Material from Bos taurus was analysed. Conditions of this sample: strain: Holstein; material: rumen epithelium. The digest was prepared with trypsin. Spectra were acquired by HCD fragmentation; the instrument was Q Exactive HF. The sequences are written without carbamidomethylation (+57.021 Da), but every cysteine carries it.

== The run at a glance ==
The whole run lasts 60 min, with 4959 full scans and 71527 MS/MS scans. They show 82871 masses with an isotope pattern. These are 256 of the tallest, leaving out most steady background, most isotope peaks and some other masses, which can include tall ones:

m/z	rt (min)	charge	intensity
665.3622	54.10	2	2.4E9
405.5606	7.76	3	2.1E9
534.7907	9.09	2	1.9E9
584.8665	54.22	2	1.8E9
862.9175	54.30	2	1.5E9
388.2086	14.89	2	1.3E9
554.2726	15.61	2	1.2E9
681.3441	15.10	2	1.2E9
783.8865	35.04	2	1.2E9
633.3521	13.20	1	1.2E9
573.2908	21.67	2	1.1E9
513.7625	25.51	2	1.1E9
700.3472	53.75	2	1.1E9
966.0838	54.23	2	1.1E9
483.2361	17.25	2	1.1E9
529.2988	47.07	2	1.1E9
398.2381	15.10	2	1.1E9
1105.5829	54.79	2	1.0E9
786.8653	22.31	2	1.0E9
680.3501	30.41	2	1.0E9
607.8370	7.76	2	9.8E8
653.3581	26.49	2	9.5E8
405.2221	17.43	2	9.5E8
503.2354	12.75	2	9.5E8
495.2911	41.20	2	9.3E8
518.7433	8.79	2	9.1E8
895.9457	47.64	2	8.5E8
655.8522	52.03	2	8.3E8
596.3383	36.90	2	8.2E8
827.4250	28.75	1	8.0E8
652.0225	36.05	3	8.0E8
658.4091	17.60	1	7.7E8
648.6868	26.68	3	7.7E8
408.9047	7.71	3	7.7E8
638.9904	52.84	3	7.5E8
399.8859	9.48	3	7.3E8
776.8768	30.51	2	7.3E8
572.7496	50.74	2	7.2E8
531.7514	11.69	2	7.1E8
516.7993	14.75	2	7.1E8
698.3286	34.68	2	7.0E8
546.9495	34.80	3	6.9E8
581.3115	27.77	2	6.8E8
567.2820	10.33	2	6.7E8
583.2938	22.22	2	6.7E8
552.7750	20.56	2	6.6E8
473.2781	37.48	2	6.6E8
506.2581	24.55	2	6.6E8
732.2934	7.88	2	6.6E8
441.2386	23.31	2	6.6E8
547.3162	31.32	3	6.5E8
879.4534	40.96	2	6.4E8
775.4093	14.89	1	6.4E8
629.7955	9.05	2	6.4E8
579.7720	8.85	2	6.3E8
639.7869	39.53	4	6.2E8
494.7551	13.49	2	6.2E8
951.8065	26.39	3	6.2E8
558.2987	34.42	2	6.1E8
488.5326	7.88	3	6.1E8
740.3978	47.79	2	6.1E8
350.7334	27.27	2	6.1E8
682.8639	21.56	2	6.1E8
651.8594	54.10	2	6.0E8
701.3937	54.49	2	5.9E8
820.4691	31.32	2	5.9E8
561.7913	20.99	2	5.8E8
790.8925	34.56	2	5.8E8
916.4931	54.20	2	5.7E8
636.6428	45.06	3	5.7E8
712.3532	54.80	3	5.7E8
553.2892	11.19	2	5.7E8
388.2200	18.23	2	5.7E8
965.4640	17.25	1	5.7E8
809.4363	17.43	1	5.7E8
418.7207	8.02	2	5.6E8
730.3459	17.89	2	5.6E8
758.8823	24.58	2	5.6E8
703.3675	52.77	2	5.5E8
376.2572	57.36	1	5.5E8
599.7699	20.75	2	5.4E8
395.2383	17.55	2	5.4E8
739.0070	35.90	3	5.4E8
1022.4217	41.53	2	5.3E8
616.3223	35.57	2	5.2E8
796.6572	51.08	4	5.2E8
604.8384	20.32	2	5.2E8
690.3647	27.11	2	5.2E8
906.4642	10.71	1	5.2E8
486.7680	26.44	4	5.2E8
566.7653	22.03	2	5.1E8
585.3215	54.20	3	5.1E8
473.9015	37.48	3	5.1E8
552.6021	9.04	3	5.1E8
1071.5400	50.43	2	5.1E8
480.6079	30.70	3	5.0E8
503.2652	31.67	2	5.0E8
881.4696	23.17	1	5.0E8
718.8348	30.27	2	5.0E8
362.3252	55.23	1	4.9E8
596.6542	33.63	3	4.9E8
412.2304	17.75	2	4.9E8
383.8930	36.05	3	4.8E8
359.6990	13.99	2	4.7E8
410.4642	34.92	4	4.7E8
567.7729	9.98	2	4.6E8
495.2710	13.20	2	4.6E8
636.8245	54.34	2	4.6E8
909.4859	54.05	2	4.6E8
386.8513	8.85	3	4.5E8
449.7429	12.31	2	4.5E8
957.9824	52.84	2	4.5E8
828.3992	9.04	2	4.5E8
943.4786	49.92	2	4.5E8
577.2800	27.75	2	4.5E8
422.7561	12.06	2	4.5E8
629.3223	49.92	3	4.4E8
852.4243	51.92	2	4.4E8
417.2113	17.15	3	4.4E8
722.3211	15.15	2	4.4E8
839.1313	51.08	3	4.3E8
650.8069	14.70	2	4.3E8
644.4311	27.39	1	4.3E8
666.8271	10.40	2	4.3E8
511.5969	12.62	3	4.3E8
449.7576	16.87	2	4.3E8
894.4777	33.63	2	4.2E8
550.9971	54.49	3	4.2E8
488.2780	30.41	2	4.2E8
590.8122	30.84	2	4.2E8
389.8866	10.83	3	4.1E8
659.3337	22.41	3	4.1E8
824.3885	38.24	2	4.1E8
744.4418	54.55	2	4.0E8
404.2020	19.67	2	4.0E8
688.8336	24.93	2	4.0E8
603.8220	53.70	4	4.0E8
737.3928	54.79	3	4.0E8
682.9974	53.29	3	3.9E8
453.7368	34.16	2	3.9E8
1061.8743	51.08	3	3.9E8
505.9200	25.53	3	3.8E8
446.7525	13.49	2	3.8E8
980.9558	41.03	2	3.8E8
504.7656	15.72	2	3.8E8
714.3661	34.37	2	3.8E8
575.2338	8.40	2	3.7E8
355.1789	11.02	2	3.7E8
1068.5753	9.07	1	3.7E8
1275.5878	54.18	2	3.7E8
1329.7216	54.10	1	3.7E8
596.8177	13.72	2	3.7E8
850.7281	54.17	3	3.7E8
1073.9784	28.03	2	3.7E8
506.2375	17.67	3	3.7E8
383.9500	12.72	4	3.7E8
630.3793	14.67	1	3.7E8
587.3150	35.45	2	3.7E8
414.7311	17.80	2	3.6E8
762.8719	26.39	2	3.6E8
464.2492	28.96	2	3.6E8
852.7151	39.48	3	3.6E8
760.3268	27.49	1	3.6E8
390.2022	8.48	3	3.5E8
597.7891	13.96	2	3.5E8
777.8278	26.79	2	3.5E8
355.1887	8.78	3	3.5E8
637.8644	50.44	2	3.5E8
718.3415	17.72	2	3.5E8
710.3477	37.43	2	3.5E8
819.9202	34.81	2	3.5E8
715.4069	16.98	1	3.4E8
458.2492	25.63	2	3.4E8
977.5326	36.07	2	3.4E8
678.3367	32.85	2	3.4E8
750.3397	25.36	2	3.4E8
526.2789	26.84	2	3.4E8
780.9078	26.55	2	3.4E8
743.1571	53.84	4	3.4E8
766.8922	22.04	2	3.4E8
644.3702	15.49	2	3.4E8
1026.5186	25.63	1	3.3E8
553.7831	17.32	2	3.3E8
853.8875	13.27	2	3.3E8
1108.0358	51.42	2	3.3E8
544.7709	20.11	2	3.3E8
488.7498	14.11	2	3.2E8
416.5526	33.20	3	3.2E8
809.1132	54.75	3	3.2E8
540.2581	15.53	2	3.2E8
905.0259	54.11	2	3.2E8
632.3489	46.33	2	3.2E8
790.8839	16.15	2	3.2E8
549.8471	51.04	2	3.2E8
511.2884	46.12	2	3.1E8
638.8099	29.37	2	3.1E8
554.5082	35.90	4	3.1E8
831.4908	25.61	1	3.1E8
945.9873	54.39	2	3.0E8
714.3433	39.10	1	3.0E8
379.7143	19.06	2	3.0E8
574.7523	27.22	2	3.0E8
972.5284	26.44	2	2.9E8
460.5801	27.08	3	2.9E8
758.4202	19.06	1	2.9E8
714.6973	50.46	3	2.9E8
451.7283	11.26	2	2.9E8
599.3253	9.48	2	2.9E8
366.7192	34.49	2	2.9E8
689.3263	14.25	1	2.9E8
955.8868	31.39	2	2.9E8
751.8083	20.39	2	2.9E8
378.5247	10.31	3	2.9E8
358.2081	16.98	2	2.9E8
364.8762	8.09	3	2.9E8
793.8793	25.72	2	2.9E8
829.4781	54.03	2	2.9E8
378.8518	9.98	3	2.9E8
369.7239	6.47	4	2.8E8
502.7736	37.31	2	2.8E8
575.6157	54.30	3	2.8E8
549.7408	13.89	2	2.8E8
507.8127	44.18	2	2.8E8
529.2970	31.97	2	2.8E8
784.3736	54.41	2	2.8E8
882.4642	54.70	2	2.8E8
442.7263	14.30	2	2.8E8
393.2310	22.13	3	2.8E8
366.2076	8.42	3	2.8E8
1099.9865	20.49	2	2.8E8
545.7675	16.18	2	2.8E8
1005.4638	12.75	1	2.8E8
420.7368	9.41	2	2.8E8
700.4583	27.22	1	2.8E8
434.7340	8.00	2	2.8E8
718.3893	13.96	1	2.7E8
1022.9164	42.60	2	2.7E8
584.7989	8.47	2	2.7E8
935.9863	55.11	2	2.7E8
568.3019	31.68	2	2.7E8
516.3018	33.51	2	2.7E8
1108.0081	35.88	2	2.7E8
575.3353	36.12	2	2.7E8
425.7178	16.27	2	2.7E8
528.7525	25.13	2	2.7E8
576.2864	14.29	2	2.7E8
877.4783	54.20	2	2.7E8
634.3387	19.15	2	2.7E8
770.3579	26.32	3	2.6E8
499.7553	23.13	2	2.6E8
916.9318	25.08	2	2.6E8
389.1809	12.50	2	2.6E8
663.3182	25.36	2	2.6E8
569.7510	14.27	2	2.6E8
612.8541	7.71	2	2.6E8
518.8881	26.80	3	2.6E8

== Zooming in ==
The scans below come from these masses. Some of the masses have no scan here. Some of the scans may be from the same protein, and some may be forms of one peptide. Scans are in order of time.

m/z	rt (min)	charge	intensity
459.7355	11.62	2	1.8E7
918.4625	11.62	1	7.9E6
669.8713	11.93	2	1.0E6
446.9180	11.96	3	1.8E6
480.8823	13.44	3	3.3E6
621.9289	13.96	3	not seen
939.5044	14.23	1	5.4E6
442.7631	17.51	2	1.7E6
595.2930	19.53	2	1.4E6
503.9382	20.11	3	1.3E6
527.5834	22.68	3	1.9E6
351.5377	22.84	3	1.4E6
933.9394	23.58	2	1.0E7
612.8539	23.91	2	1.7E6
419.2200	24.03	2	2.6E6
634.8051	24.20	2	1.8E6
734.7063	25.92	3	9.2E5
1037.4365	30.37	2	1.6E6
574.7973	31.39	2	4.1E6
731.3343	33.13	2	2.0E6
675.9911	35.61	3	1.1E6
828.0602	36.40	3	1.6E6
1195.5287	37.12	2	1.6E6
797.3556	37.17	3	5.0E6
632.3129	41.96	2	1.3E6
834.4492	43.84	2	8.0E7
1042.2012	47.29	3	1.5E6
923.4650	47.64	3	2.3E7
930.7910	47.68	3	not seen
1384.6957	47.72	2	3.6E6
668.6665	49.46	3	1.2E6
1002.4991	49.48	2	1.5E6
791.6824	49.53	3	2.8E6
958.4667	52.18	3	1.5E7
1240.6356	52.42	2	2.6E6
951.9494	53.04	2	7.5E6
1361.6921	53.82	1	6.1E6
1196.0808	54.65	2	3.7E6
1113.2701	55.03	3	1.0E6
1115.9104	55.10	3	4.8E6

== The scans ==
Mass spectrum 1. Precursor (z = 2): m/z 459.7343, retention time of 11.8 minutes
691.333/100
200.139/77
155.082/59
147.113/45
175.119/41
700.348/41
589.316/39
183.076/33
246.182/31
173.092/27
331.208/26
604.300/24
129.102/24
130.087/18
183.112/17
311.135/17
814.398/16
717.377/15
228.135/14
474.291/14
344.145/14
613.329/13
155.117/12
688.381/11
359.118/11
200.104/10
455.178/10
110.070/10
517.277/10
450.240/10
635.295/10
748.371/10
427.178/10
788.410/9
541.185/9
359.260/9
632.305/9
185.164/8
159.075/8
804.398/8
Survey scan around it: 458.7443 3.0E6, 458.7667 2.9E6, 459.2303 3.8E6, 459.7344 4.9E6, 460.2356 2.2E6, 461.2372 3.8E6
Best candidate: NLSSADVGR (prob. 90%)
Interpreted peaks: [(175.119, "y1"), (331.208, "y3"), (517.277, "y5"), (604.300, "y6"), (691.333, "y7"), (228.135, "b2"), (200.139, "a2")]
Probable co-eluting peptide: EAQDDLVK (2+), giving y1 147.113, y2 246.182, y4 474.291, y5 589.316, y6 717.377, y7 788.410

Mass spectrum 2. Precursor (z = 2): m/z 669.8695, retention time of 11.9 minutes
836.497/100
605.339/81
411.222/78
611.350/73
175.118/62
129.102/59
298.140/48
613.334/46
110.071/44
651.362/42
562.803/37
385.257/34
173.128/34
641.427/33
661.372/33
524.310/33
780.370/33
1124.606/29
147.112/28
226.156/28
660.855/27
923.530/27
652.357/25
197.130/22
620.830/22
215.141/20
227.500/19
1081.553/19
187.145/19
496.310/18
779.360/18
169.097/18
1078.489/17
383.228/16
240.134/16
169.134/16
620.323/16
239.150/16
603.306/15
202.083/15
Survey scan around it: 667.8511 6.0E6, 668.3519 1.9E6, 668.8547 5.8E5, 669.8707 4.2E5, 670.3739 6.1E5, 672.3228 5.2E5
Best candidate: LTSNSPKPEPLR (prob. 99%)
Interpreted peaks: [(175.118, "y1"), (385.257, "y3"), (611.350, "y5"), (836.497, "y7"), (923.530, "y8"), (1124.606, "y10"), (562.803, "y10++"), (613.334, "y11++"), (215.141, "b2"), (197.130, "b2-H2O"), (187.145, "a2"), (660.855, "parent-H2O++")]

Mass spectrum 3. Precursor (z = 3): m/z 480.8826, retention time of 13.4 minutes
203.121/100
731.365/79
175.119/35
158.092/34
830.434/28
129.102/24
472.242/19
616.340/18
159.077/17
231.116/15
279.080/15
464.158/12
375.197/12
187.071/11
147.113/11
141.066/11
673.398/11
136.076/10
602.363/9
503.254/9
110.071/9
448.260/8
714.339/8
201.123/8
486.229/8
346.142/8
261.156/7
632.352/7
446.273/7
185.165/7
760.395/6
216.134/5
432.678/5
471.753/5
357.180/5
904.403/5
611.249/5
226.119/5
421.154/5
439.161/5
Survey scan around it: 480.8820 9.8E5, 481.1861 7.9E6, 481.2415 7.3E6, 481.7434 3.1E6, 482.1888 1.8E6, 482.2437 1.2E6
Best candidate: GEASKEDIDMAM[+15.9949]K (prob. 55%); or GEASKEDIDM[+15.9949]AMK (prob. 35%)
Interpreted peaks, taking the likeliest candidate: [(147.113, "y1"), (611.249, "y5"), (187.071, "b2"), (129.102, "y1-H2O"), (904.403, "y8-CH4SO"), (159.077, "a2")]

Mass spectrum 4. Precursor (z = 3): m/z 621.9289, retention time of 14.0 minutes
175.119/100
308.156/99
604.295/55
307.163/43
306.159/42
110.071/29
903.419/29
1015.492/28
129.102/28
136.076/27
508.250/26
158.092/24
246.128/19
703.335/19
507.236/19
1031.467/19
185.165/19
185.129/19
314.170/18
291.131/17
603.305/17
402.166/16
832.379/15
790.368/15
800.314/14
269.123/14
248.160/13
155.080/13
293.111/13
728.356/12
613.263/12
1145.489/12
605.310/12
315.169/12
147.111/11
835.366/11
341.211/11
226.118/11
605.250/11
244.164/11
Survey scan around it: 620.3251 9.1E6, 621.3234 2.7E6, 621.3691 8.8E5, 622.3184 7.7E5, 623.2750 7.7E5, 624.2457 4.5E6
Best candidate: CLYHTEGEHCQLCR selected as M+1 (prob. 35%); or EDLNSHSPSPGGCYDTK (prob. 20%)
Interpreted peaks, taking the likeliest candidate: [(175.119, "y1"), (158.092, "y1-NH3"), (246.128, "a2"), (110.071, "immonium H"), (136.076, "immonium Y")]

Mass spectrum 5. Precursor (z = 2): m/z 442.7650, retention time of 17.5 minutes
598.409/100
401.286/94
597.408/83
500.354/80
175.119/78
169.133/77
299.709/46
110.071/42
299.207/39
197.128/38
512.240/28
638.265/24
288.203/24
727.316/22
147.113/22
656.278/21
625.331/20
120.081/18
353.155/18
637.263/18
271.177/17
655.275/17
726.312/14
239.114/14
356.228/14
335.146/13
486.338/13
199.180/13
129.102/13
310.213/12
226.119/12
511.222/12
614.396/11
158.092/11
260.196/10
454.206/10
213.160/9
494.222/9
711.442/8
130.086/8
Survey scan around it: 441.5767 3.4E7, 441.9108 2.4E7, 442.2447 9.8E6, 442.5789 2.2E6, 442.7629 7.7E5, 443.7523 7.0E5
Best candidate: QASPQLIK (prob. 90%)
Interpreted peaks: [(147.113, "y1"), (260.196, "y2"), (512.240, "b5"), (625.331, "b6"), (129.102, "y1-H2O"), (130.086, "y1-NH3")]

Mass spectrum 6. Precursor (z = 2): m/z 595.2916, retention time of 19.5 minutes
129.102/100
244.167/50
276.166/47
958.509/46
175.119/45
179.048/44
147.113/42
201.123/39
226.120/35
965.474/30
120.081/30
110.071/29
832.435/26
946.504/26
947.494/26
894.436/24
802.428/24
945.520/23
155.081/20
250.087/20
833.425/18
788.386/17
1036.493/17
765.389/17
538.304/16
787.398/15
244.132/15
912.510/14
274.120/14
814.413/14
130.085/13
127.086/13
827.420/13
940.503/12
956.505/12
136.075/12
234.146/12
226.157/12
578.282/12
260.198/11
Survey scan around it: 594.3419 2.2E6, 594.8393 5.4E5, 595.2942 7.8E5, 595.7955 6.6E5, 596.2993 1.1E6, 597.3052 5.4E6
Best candidate: ACGVSRPVIAC (prob. 99%)
Interpreted peaks: [(179.048, "y1"), (250.087, "y2"), (802.428, "y7"), (958.509, "y9"), (827.420, "b8"), (940.503, "b9"), (912.510, "a9")]

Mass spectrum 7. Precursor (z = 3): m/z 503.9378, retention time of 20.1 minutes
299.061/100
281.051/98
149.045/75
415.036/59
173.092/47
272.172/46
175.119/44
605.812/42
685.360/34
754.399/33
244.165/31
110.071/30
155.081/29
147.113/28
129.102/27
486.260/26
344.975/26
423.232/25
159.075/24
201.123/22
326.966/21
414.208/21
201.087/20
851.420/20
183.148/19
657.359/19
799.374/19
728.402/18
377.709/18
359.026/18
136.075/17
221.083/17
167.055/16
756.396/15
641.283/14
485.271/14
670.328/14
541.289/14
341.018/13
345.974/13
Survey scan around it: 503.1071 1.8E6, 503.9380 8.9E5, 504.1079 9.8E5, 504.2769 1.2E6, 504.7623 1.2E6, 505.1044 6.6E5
Best candidate: RGEALTGAPLDNAPK (prob. 99%)
Interpreted peaks: [(147.113, "y1"), (244.165, "y2"), (657.359, "y6"), (754.399, "y7"), (377.709, "y7++"), (414.208, "b4"), (685.360, "b7"), (756.396, "b8"), (541.289, "b11++"), (129.102, "y1-H2O"), (728.402, "a8")]

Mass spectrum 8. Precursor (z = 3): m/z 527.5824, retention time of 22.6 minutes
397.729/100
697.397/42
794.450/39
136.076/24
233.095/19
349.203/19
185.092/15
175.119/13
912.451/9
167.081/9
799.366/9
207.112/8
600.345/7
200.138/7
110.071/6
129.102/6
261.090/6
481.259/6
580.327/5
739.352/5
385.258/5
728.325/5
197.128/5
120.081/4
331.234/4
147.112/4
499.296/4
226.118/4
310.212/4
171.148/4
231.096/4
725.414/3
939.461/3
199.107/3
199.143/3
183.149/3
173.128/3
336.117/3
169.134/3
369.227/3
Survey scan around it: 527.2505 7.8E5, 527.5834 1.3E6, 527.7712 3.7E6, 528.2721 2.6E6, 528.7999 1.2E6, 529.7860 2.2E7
Best candidate: YAGDYVLASHEAER (prob. 90%)
Interpreted peaks: [(175.119, "y1"), (728.325, "y6"), (799.366, "y7"), (912.451, "y8"), (207.112, "a2"), (110.071, "immonium H"), (136.076, "immonium Y")]

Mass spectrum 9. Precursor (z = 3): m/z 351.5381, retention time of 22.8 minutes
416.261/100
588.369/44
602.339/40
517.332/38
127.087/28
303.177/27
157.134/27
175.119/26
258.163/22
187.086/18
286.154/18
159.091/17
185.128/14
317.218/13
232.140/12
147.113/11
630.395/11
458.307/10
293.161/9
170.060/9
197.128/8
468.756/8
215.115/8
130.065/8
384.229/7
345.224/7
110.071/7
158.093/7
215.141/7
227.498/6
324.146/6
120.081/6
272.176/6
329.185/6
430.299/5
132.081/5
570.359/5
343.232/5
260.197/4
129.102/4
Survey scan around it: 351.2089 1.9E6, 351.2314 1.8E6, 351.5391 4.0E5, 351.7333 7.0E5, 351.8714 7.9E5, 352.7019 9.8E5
Best candidate: VWHQTLLR (prob. 90%)
Interpreted peaks: [(175.119, "y1"), (630.395, "y5"), (384.229, "y6++"), (286.154, "b2"), (158.093, "y1-NH3"), (468.756, "y7-NH3++"), (258.163, "a2"), (110.071, "immonium H"), (159.091, "immonium W")]

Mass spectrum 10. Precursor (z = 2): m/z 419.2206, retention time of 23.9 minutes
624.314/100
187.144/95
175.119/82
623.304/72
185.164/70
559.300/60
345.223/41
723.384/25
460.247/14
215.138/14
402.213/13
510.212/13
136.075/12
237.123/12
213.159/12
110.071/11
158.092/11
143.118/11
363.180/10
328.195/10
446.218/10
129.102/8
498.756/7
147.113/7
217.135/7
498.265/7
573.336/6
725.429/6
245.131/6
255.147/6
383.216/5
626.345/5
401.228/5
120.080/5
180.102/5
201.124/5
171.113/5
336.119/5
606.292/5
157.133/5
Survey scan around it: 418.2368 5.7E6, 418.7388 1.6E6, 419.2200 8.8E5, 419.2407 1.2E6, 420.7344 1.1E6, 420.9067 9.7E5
Best candidate: TILM[+15.9949]MGR (prob. 95%)
Interpreted peaks: [(175.119, "y1"), (363.180, "y3"), (510.212, "y4"), (623.304, "y5"), (215.138, "b2"), (606.292, "b5"), (158.092, "y1-NH3"), (446.218, "y4-CH4SO"), (559.300, "y5-CH4SO"), (187.144, "a2")]

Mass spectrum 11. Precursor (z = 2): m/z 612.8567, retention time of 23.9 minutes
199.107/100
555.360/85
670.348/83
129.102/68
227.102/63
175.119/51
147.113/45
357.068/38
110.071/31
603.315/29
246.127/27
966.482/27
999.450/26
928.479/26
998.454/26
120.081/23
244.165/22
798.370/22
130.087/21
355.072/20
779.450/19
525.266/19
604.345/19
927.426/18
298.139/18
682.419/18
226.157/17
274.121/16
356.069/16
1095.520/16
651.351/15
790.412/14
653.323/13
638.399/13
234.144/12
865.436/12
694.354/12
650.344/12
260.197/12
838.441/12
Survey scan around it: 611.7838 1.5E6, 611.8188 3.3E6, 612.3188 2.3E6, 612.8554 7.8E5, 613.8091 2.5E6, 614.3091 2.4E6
Best candidate: RGVIEDPALVR (prob. 90%)
Interpreted peaks: [(175.119, "y1"), (555.360, "y5"), (670.348, "b6"), (838.441, "b8"), (653.323, "b6-NH3"), (604.345, "parent-NH3++")]

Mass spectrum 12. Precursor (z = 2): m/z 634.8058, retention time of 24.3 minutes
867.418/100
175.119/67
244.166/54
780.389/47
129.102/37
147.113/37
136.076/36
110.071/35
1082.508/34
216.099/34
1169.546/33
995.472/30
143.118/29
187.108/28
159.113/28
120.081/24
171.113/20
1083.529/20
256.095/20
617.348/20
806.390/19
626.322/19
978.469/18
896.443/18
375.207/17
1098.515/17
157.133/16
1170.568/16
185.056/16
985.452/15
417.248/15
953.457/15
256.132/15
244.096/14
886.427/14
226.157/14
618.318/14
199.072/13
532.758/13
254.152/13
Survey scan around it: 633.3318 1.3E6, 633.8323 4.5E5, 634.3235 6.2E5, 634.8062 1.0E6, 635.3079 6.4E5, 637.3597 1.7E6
Best candidate: VSSQSFSEIER (prob. 99%)
Interpreted peaks: [(175.119, "y1"), (417.248, "y3"), (780.389, "y6"), (867.418, "y7"), (995.472, "y8"), (1082.508, "y9"), (1169.546, "y10"), (187.108, "b2"), (532.758, "y9-H2O++"), (256.132, "b3-H2O"), (159.113, "a2"), (216.099, "internal SQ"), (120.081, "immonium F")]

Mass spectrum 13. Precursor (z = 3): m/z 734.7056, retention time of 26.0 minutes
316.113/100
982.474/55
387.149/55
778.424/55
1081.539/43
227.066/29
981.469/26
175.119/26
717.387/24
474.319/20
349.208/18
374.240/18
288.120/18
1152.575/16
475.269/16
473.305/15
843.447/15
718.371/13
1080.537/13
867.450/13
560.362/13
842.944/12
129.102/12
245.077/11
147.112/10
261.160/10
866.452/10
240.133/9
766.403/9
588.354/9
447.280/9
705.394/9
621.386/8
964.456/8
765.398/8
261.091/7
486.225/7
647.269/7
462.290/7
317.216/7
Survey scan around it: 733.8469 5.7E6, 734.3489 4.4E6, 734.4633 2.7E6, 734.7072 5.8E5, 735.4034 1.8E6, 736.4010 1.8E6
Best candidate: MEEKEPEVTVSSIRPVSER (prob. 60%)
Interpreted peaks: [(175.119, "y1"), (778.424, "y14++"), (842.944, "y15++"), (261.091, "b2"), (647.269, "b5"), (843.447, "y15++ 13C")]

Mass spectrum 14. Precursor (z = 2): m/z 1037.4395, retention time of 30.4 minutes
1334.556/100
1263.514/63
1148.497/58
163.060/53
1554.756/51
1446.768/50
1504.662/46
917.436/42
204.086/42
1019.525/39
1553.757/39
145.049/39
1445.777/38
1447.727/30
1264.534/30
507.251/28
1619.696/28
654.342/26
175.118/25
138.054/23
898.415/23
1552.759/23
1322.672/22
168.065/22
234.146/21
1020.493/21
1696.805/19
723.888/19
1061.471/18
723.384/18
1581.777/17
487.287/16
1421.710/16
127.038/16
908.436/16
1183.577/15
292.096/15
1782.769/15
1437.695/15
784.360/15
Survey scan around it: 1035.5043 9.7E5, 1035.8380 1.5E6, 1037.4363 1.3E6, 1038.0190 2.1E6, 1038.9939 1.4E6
Best candidate: GSM[+15.9949]YDGLADSYNNYGTSSR (prob. 90%)
Interpreted peaks: [(175.118, "y1"), (507.251, "y5"), (784.360, "y7"), (898.415, "y8"), (1061.471, "y9"), (1148.497, "y10"), (1263.514, "y11"), (1334.556, "y12"), (1504.662, "y14"), (1619.696, "y15"), (1782.769, "y16"), (292.096, "b3")]

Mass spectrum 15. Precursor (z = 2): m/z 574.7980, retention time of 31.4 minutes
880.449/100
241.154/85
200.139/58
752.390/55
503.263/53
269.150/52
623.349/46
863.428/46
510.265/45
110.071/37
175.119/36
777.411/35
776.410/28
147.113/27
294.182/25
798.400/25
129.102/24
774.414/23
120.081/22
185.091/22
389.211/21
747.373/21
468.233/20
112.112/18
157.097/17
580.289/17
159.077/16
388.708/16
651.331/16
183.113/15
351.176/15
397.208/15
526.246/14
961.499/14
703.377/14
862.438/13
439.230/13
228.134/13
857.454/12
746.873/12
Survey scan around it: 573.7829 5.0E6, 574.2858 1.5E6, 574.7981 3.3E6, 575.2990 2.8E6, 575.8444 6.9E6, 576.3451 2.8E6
Best candidate: NLM[+15.9949]ASLPGMAK (prob. 90%)
Interpreted peaks: [(147.113, "y1"), (503.263, "y5"), (703.377, "y7"), (774.414, "y8"), (228.134, "b2"), (129.102, "y1-H2O"), (857.454, "y9-CH4SO"), (200.139, "a2")]

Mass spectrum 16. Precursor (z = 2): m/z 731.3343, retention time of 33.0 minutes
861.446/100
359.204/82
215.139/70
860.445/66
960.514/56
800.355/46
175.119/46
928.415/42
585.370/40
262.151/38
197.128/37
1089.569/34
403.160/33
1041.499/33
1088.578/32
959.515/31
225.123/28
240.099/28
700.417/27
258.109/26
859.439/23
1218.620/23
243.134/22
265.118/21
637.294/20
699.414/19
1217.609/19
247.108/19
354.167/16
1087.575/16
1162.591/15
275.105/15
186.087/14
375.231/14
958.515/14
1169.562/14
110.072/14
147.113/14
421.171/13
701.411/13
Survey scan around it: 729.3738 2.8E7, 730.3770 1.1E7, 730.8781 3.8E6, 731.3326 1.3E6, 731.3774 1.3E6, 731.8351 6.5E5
Best candidate: EYQLQYYDPSR (prob. 99%)
Interpreted peaks: [(175.119, "y1"), (262.151, "y2"), (359.204, "y3"), (637.294, "y5"), (800.355, "y6"), (928.415, "y7"), (1041.499, "y8"), (1169.562, "y9"), (421.171, "b3"), (275.105, "b2-H2O"), (403.160, "b3-H2O"), (265.118, "a2")]

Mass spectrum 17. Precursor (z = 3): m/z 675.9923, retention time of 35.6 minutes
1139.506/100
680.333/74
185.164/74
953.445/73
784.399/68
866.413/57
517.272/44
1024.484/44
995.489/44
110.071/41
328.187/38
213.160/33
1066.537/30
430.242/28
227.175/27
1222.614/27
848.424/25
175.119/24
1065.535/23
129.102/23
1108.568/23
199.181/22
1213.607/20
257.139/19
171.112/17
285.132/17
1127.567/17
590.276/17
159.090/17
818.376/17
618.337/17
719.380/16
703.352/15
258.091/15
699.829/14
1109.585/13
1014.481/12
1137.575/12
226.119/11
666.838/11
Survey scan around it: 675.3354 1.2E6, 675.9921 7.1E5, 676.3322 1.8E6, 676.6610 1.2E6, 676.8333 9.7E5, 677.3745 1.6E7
Best candidate: LGSPCIMVVNHDASCIPR (prob. 90%)
Interpreted peaks: [(175.119, "y1"), (703.352, "y6"), (818.376, "y7"), (699.829, "y12++"), (590.276, "y15+++"), (171.112, "b2"), (110.071, "immonium H")]
Probable co-eluting peptide: VLDASWYSPGTR (2+), giving b2 213.160, b3 328.187, y4 430.242, y5 517.272, y6 680.333, y7 866.413, y8 953.445, y9 1024.484, y10 1139.506

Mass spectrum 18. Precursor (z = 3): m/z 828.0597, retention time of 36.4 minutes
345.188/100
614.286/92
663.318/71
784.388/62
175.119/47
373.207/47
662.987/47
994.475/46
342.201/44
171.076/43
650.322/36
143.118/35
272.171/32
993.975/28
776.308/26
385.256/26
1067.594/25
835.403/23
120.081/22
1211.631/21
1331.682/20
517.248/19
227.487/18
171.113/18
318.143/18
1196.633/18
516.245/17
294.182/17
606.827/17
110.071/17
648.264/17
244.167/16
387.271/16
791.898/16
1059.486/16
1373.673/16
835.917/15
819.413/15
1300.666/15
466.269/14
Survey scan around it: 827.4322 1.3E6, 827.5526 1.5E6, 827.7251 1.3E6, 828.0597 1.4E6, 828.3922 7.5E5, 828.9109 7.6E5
Best candidate: no reliable match

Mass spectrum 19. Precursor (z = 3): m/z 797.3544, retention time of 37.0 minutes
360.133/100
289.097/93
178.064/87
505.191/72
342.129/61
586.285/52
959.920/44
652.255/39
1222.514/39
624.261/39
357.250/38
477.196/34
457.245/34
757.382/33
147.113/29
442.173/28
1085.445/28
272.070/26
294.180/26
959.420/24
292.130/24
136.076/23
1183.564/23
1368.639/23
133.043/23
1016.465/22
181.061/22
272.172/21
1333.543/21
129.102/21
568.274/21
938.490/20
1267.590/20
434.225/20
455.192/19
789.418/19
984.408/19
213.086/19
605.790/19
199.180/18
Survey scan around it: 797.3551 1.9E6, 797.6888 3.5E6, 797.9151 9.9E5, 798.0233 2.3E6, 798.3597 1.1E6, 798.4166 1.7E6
Best candidate: CQAIGAYYIQHTCFQDESAK (prob. 90%)
Interpreted peaks: [(147.113, "y1"), (434.225, "y4"), (984.408, "y8"), (1222.514, "y10"), (959.420, "y16++"), (289.097, "b2"), (360.133, "b3"), (129.102, "y1-H2O"), (1333.543, "y11-NH3"), (272.070, "b2-NH3"), (133.043, "a1"), (292.130, "internal GAY"), (455.192, "internal GAYY"), (568.274, "internal YYIQ"), (136.076, "immonium Y"), (959.920, "y16++ 13C")]

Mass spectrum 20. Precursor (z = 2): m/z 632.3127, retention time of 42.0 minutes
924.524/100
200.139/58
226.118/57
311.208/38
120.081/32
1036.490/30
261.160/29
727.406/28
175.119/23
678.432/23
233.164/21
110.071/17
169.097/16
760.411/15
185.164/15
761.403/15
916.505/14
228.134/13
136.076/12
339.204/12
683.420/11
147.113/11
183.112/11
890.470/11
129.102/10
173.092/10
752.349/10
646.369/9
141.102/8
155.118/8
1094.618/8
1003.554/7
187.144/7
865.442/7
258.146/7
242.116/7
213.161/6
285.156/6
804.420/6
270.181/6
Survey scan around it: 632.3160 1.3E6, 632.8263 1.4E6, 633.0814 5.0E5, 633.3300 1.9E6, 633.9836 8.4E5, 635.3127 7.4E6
Best candidate: NIGNLFEEAEK (prob. 99%)
Interpreted peaks: [(147.113, "y1"), (752.349, "y6"), (865.442, "y7"), (1036.490, "y9"), (228.134, "b2"), (285.156, "b3"), (129.102, "y1-H2O"), (258.146, "y2-H2O"), (200.139, "a2"), (120.081, "immonium F")]

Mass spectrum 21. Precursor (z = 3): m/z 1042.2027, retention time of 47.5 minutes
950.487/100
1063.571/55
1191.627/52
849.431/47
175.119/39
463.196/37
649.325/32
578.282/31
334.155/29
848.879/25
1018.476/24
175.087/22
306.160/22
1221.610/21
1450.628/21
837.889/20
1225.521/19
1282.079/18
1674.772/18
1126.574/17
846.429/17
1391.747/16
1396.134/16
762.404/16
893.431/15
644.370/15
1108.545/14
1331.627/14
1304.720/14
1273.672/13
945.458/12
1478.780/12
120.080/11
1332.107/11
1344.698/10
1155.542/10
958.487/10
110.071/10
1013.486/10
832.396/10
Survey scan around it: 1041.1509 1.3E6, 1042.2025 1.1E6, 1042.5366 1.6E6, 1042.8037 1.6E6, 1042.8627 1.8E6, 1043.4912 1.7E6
Best candidate: LDKFAAEHTIFASNTSSLQITSLANSTTR (prob. 99%)
Interpreted peaks: [(175.119, "y1"), (578.282, "y5"), (649.325, "y6"), (762.404, "y7"), (849.431, "y8"), (950.487, "y9"), (1063.571, "y10"), (1191.627, "y11"), (1304.720, "y12"), (1391.747, "y13"), (1478.780, "y14"), (1013.486, "b9"), (1126.574, "b10"), (1273.672, "b11"), (1344.698, "b12"), (958.487, "b18-H2O++"), (110.071, "immonium H"), (120.080, "immonium F")]

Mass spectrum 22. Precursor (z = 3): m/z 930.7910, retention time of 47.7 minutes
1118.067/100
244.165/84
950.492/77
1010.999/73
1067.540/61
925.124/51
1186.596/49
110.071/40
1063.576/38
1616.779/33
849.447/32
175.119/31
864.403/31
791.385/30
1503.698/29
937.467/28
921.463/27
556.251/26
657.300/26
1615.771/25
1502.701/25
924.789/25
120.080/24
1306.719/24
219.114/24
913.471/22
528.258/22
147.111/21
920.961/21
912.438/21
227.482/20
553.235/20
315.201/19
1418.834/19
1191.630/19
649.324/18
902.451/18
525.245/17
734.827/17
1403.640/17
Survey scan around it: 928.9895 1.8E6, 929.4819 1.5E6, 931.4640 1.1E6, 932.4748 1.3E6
Best candidate: unassigned

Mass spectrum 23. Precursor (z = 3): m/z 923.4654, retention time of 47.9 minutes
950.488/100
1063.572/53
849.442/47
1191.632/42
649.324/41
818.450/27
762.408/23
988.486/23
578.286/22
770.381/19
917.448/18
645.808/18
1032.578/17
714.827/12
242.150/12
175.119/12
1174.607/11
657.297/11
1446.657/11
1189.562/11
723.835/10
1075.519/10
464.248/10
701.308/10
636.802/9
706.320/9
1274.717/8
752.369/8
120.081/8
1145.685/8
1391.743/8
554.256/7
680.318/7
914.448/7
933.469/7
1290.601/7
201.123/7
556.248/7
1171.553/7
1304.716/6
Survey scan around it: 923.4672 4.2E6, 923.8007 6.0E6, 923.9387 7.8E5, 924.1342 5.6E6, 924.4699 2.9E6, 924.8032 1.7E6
Relative to scan 21, the neutral mass is about 356.21 Da lighter. The peaks in common include scan 21's y6, y7, y8, y9, y10, y11, y12 and y13. Moved by the same mass: that scan's b11 to 917.448 (b8 here), b12 to 988.486 (b9 here).
Best candidate: FAAEHTIFASNTSSLQITSLANSTTR (prob. 99%)
Interpreted peaks: [(175.119, "y1"), (464.248, "y4"), (578.286, "y5"), (649.324, "y6"), (762.408, "y7"), (849.442, "y8"), (950.488, "y9"), (1063.572, "y10"), (1191.632, "y11"), (1304.716, "y12"), (1391.743, "y13"), (556.248, "b5"), (657.297, "b6"), (770.381, "b7"), (917.448, "b8"), (988.486, "b9"), (1075.519, "b10"), (1189.562, "b11"), (1290.601, "b12"), (645.808, "b12++"), (933.469, "y9-NH3"), (1174.607, "y11-NH3"), (752.369, "b7-H2O"), (1171.553, "b11-H2O"), (636.802, "b12-H2O++"), (680.318, "b13-H2O++"), (1446.657, "b14-H2O"), (723.835, "b14-H2O++"), (201.123, "internal SL"), (242.150, "internal LQ"), (120.081, "immonium F")]

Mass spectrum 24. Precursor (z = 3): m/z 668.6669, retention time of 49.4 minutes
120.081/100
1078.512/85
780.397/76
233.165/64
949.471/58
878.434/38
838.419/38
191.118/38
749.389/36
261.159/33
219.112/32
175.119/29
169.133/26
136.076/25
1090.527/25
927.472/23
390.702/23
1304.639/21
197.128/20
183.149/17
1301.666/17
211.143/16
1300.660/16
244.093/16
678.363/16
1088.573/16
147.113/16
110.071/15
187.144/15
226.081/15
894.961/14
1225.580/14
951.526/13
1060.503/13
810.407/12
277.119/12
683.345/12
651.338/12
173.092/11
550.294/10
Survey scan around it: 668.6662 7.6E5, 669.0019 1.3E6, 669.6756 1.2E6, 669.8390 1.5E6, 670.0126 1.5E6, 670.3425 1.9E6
Best candidate: ENPVYTPLYFPEELHR (prob. 90%)
Interpreted peaks: [(175.119, "y1"), (683.345, "y5"), (780.397, "y6"), (390.702, "y6++"), (927.472, "y7"), (1090.527, "y8"), (1300.660, "y10"), (244.093, "b2"), (226.081, "b2-H2O"), (1060.503, "b9-NH3"), (110.071, "immonium H"), (120.081, "immonium F"), (136.076, "immonium Y"), (1301.666, "y10 13C")]

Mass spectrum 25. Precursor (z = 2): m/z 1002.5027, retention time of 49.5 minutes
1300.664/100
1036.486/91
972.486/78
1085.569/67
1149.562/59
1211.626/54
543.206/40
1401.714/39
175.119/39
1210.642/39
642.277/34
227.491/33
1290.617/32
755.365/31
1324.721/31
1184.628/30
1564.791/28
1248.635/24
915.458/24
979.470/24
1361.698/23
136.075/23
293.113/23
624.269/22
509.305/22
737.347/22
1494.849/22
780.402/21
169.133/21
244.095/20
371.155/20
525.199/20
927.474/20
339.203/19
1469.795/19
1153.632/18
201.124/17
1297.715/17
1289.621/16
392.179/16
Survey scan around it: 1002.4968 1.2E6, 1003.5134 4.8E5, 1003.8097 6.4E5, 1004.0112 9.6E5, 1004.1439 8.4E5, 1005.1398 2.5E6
The same neutral mass as scan 24, in a different charge state and at about the same time. Recurring here: that scan's b2, y1, y6, y7 and y10.
Best candidate: ENPVYTPLYFPEELHR (prob. 90%)
Interpreted peaks: [(175.119, "y1"), (780.402, "y6"), (927.474, "y7"), (1300.664, "y10"), (1401.714, "y11"), (1564.791, "y12"), (244.095, "b2"), (915.458, "b15++"), (136.075, "immonium Y")]
Probable co-eluting peptide: SYYEVLVLGGGSGGISM[+15.9949]AAR (2+), giving b5 642.277, b6 755.365, y11 979.470, y12 1036.486, y14 1248.635

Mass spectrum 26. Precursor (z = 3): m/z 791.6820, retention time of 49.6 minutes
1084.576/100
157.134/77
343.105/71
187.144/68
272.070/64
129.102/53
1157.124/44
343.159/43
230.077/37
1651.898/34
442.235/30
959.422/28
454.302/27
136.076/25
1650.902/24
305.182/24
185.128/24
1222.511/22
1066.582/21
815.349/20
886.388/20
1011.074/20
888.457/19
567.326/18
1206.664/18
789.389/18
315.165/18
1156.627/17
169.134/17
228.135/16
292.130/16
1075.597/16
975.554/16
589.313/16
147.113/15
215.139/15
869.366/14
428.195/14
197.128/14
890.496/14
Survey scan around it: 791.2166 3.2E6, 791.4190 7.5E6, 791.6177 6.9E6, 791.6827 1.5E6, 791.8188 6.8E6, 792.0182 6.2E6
Best candidate: CQ[-17.0265]AIGAYYIQHTCFQDESAK (prob. 40%)
Interpreted peaks: [(147.113, "y1"), (305.182, "y3"), (1222.511, "y10"), (959.422, "y16++"), (272.070, "b2"), (343.105, "b3"), (129.102, "y1-H2O"), (886.388, "y14-H2O++"), (292.130, "internal GAY"), (136.076, "immonium Y")]

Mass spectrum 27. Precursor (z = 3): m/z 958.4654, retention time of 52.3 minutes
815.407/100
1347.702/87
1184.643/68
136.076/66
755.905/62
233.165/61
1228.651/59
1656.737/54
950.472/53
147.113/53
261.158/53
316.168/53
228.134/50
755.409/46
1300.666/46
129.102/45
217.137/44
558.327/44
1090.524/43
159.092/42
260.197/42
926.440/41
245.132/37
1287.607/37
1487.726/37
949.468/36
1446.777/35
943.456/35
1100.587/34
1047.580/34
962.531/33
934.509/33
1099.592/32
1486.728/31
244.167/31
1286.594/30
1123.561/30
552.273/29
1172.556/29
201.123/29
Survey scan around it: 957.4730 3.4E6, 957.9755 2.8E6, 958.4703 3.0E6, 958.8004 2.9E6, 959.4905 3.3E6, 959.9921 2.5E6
Best candidate: FILDGWHEMDSKNPLFQPCPSLNK (prob. 85%)
Interpreted peaks: [(147.113, "y1"), (558.327, "y5"), (815.407, "y7"), (943.456, "y8"), (1090.524, "y9"), (1300.666, "y11"), (261.158, "b2"), (129.102, "y1-H2O"), (926.440, "y8-NH3"), (233.165, "a2"), (159.092, "immonium W")]

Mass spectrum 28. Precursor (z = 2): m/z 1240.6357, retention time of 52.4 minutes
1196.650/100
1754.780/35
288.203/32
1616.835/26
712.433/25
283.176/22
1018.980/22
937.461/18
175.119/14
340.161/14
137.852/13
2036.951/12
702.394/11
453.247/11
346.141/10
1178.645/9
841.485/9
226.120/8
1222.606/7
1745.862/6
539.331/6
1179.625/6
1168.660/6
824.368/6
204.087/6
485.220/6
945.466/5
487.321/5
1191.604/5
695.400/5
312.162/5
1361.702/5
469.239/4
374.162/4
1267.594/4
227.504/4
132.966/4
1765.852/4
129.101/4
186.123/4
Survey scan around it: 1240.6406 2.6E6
Best candidate: SSQALTFEPSAGIFVGNAGATGLER (prob. 90%)
Interpreted peaks: [(175.119, "y1"), (945.466, "y10"), (1191.604, "y12"), (1361.702, "y14"), (1616.835, "y17"), (1745.862, "y18"), (374.162, "b4"), (469.239, "b5-H2O")]

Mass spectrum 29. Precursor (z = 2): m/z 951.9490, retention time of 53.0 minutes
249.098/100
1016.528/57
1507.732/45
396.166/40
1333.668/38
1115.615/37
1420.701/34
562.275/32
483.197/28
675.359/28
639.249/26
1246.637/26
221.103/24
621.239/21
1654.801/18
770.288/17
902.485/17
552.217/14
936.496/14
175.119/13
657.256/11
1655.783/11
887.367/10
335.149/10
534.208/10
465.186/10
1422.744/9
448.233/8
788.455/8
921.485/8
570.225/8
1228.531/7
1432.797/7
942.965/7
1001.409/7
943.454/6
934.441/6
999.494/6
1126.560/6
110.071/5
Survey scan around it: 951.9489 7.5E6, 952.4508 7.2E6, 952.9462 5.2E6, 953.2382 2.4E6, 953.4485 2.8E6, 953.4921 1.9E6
Best candidate: [-17.0265]-QHFSSSMVNNIINLCR (prob. 99%)
Interpreted peaks: [(175.119, "y1"), (335.149, "y2"), (448.233, "y3"), (562.275, "y4"), (675.359, "y5"), (902.485, "y7"), (1016.528, "y8"), (1246.637, "y10"), (1333.668, "y11"), (1420.701, "y12"), (1507.732, "y13"), (1654.801, "y14"), (249.098, "b2"), (396.166, "b3"), (483.197, "b4"), (570.225, "b5"), (657.256, "b6"), (887.367, "b8"), (1001.409, "b9"), (1228.531, "b11"), (999.494, "y8-NH3"), (465.186, "b4-H2O"), (552.217, "b5-H2O"), (639.249, "b6-H2O"), (770.288, "b7-H2O"), (221.103, "a2"), (110.071, "immonium H")]

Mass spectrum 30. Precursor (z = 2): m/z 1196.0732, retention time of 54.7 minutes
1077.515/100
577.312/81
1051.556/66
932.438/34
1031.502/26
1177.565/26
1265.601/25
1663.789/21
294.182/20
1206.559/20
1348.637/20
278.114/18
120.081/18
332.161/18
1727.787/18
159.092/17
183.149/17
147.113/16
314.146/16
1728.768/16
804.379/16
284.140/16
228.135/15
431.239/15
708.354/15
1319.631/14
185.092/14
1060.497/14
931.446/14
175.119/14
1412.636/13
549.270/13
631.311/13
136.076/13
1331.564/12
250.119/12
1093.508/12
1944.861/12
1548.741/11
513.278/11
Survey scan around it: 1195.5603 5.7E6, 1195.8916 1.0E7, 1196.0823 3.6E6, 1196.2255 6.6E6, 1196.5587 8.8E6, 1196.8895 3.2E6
Best candidate: NYTGLIDSLM[+15.9949]AYVQNCVAANR selected as M+2 (prob. 99%)
Interpreted peaks: [(175.119, "y1"), (431.239, "y4"), (804.379, "y7"), (932.438, "y8"), (1031.502, "y9"), (1265.601, "y11"), (1412.636, "y12"), (1727.787, "y15"), (278.114, "b2"), (549.270, "b5"), (513.278, "y5-NH3"), (1348.637, "y12-CH4SO"), (1663.789, "y15-CH4SO"), (1177.565, "b11-H2O"), (250.119, "a2"), (332.161, "internal LM[+15.9949]A"), (136.076, "immonium Y")]

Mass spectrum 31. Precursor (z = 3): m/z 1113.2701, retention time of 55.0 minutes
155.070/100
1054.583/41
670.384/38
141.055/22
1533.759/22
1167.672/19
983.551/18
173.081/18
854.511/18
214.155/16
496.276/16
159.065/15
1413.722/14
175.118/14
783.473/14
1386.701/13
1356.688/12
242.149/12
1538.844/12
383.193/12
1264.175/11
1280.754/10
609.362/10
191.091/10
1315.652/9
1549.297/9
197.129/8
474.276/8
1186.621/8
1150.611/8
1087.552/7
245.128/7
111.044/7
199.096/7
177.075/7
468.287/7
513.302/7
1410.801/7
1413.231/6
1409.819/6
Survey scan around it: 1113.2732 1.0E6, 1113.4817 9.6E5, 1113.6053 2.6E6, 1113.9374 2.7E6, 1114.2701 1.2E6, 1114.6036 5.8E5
Best candidate: QLTGLLWNLSSTDELKEELIAEALPVLADR (prob. 90%)
Interpreted peaks: [(175.118, "y1"), (670.384, "y6"), (783.473, "y7"), (854.511, "y8"), (983.551, "y9"), (1054.583, "y10"), (1167.672, "y11"), (1280.754, "y12"), (1409.819, "y13"), (1538.844, "y14"), (1356.688, "y24++"), (1413.231, "y25++"), (242.149, "b2"), (513.302, "b5"), (383.193, "b4-NH3"), (496.276, "b5-NH3"), (609.362, "b6-NH3"), (214.155, "a2"), (197.129, "internal PV"), (1413.722, "y25++ 13C")]

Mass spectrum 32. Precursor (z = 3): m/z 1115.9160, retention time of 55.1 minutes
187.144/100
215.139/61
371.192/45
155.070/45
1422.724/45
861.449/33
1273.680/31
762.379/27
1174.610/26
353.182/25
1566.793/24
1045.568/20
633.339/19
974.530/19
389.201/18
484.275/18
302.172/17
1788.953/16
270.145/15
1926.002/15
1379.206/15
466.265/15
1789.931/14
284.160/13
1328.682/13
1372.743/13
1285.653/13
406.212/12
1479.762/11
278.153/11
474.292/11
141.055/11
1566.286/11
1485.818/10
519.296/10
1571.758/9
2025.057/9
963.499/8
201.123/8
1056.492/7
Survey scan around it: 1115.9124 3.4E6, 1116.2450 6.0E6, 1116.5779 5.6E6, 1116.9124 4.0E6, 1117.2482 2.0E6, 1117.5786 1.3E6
Best candidate: TLSSISTSTDAASVVHSTDLVVEAIVENLQMK (prob. 90%)
Interpreted peaks: [(278.153, "y2"), (406.212, "y3"), (519.296, "y4"), (633.339, "y5"), (762.379, "y6"), (861.449, "y7"), (974.530, "y8"), (1045.568, "y9"), (1174.610, "y10"), (1273.680, "y11"), (1372.743, "y12"), (1485.818, "y13"), (1788.953, "y16"), (1926.002, "y17"), (963.499, "y17++"), (2025.057, "y18"), (1328.682, "y25++"), (1379.206, "y26++"), (1422.724, "y27++"), (1566.286, "y30++"), (215.139, "b2"), (302.172, "b3"), (389.201, "b4"), (284.160, "b3-H2O"), (371.192, "b4-H2O"), (484.275, "b5-H2O"), (187.144, "a2"), (201.123, "internal LS"), (1566.793, "y30++ 13C")]

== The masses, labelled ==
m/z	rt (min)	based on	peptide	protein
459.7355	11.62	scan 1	NLSSADVGR	PKP1
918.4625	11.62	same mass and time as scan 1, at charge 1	NLSSADVGR	PKP1
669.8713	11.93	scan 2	LTSNSPKPEPLR	LLGL2
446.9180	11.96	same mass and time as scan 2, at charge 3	LTSNSPKPEPLR	LLGL2
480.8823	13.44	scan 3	GEASKEDIDMAM[+15.9949]K (site uncertain)	HADH
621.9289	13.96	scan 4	CLYHTEGEHCQLCR selected as M+1 (only a guess)	LAMB1, if the peptide is right
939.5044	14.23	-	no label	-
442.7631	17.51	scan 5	QASPQLIK	HERC4
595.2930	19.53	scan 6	ACGVSRPVIAC	SNU13
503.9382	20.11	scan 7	RGEALTGAPLDNAPK	MRPL12
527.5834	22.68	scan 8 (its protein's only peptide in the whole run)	YAGDYVLASHEAER	CAVIN2 (rests on one peptide)
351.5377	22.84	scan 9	VWHQTLLR	CTSA
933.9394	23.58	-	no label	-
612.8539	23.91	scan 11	RGVIEDPALVR	NDUFB4
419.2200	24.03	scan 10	TILM[+15.9949]MGR	EEF2
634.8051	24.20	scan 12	VSSQSFSEIER	ARFGAP2
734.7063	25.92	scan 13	MEEKEPEVTVSSIRPVSER (uncertain)	ARFGAP2, if the peptide is right
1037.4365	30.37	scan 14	GSM[+15.9949]YDGLADSYNNYGTSSR	PKP1
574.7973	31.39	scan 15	NLM[+15.9949]ASLPGMAK	PKP1
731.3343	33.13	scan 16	EYQLQYYDPSR	NDUFB4
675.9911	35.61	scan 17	LGSPCIMVVNHDASCIPR	NSUN2
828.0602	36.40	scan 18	no label	-
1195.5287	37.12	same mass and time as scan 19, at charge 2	CQAIGAYYIQHTCFQDESAK	PKP1
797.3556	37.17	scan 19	CQAIGAYYIQHTCFQDESAK	PKP1
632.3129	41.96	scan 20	NIGNLFEEAEK	LAMB1
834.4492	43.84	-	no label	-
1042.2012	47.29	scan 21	LDKFAAEHTIFASNTSSLQITSLANSTTR	HADH
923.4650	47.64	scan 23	FAAEHTIFASNTSSLQITSLANSTTR	HADH
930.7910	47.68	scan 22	no label	-
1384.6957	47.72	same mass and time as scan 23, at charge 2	FAAEHTIFASNTSSLQITSLANSTTR	HADH
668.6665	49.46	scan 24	ENPVYTPLYFPEELHR	HMOX1
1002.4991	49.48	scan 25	ENPVYTPLYFPEELHR	HMOX1
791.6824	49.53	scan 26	CQ[-17.0265]AIGAYYIQHTCFQDESAK (only a guess)	PKP1, if the peptide is right
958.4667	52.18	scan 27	FILDGWHEMDSKNPLFQPCPSLNK	HADH
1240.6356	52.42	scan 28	SSQALTFEPSAGIFVGNAGATGLER	COL15A1
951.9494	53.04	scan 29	[-17.0265]-QHFSSSMVNNIINLCR	PKP1
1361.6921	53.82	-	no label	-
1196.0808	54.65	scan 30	NYTGLIDSLM[+15.9949]AYVQNCVAANR selected as M+2	PKP1
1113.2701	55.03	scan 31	QLTGLLWNLSSTDELKEELIAEALPVLADR	PKP1
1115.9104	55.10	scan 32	TLSSISTSTDAASVVHSTDLVVEAIVENLQMK	HADH

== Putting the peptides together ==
- Scans 1, 14, 15, 19, 29, 30 and 31: 7 peptides of Plakophilin-1 (PKP1, Q28161). These scans cover residues 68-86, 262-281, 350-379, 413-421, 426-446 and 647-673 of its 727 residues. Scan 26 may belong here too.
- Scans 3, 21, 23, 27 and 32: 5 peptides of Hydroxyacyl-coenzyme A dehydrogenase, mitochondrial (HADH, F1N338). These scans cover residues 96-127, 134-162, 237-249 and 272-295 of its 314 residues.
- Scans 11 and 16: 2 peptides of NADH dehydrogenase [ubiquinone] 1 beta subcomplex subunit 4 (NDUFB4, P48305). These scans cover residues 46-67 of its 129 residues.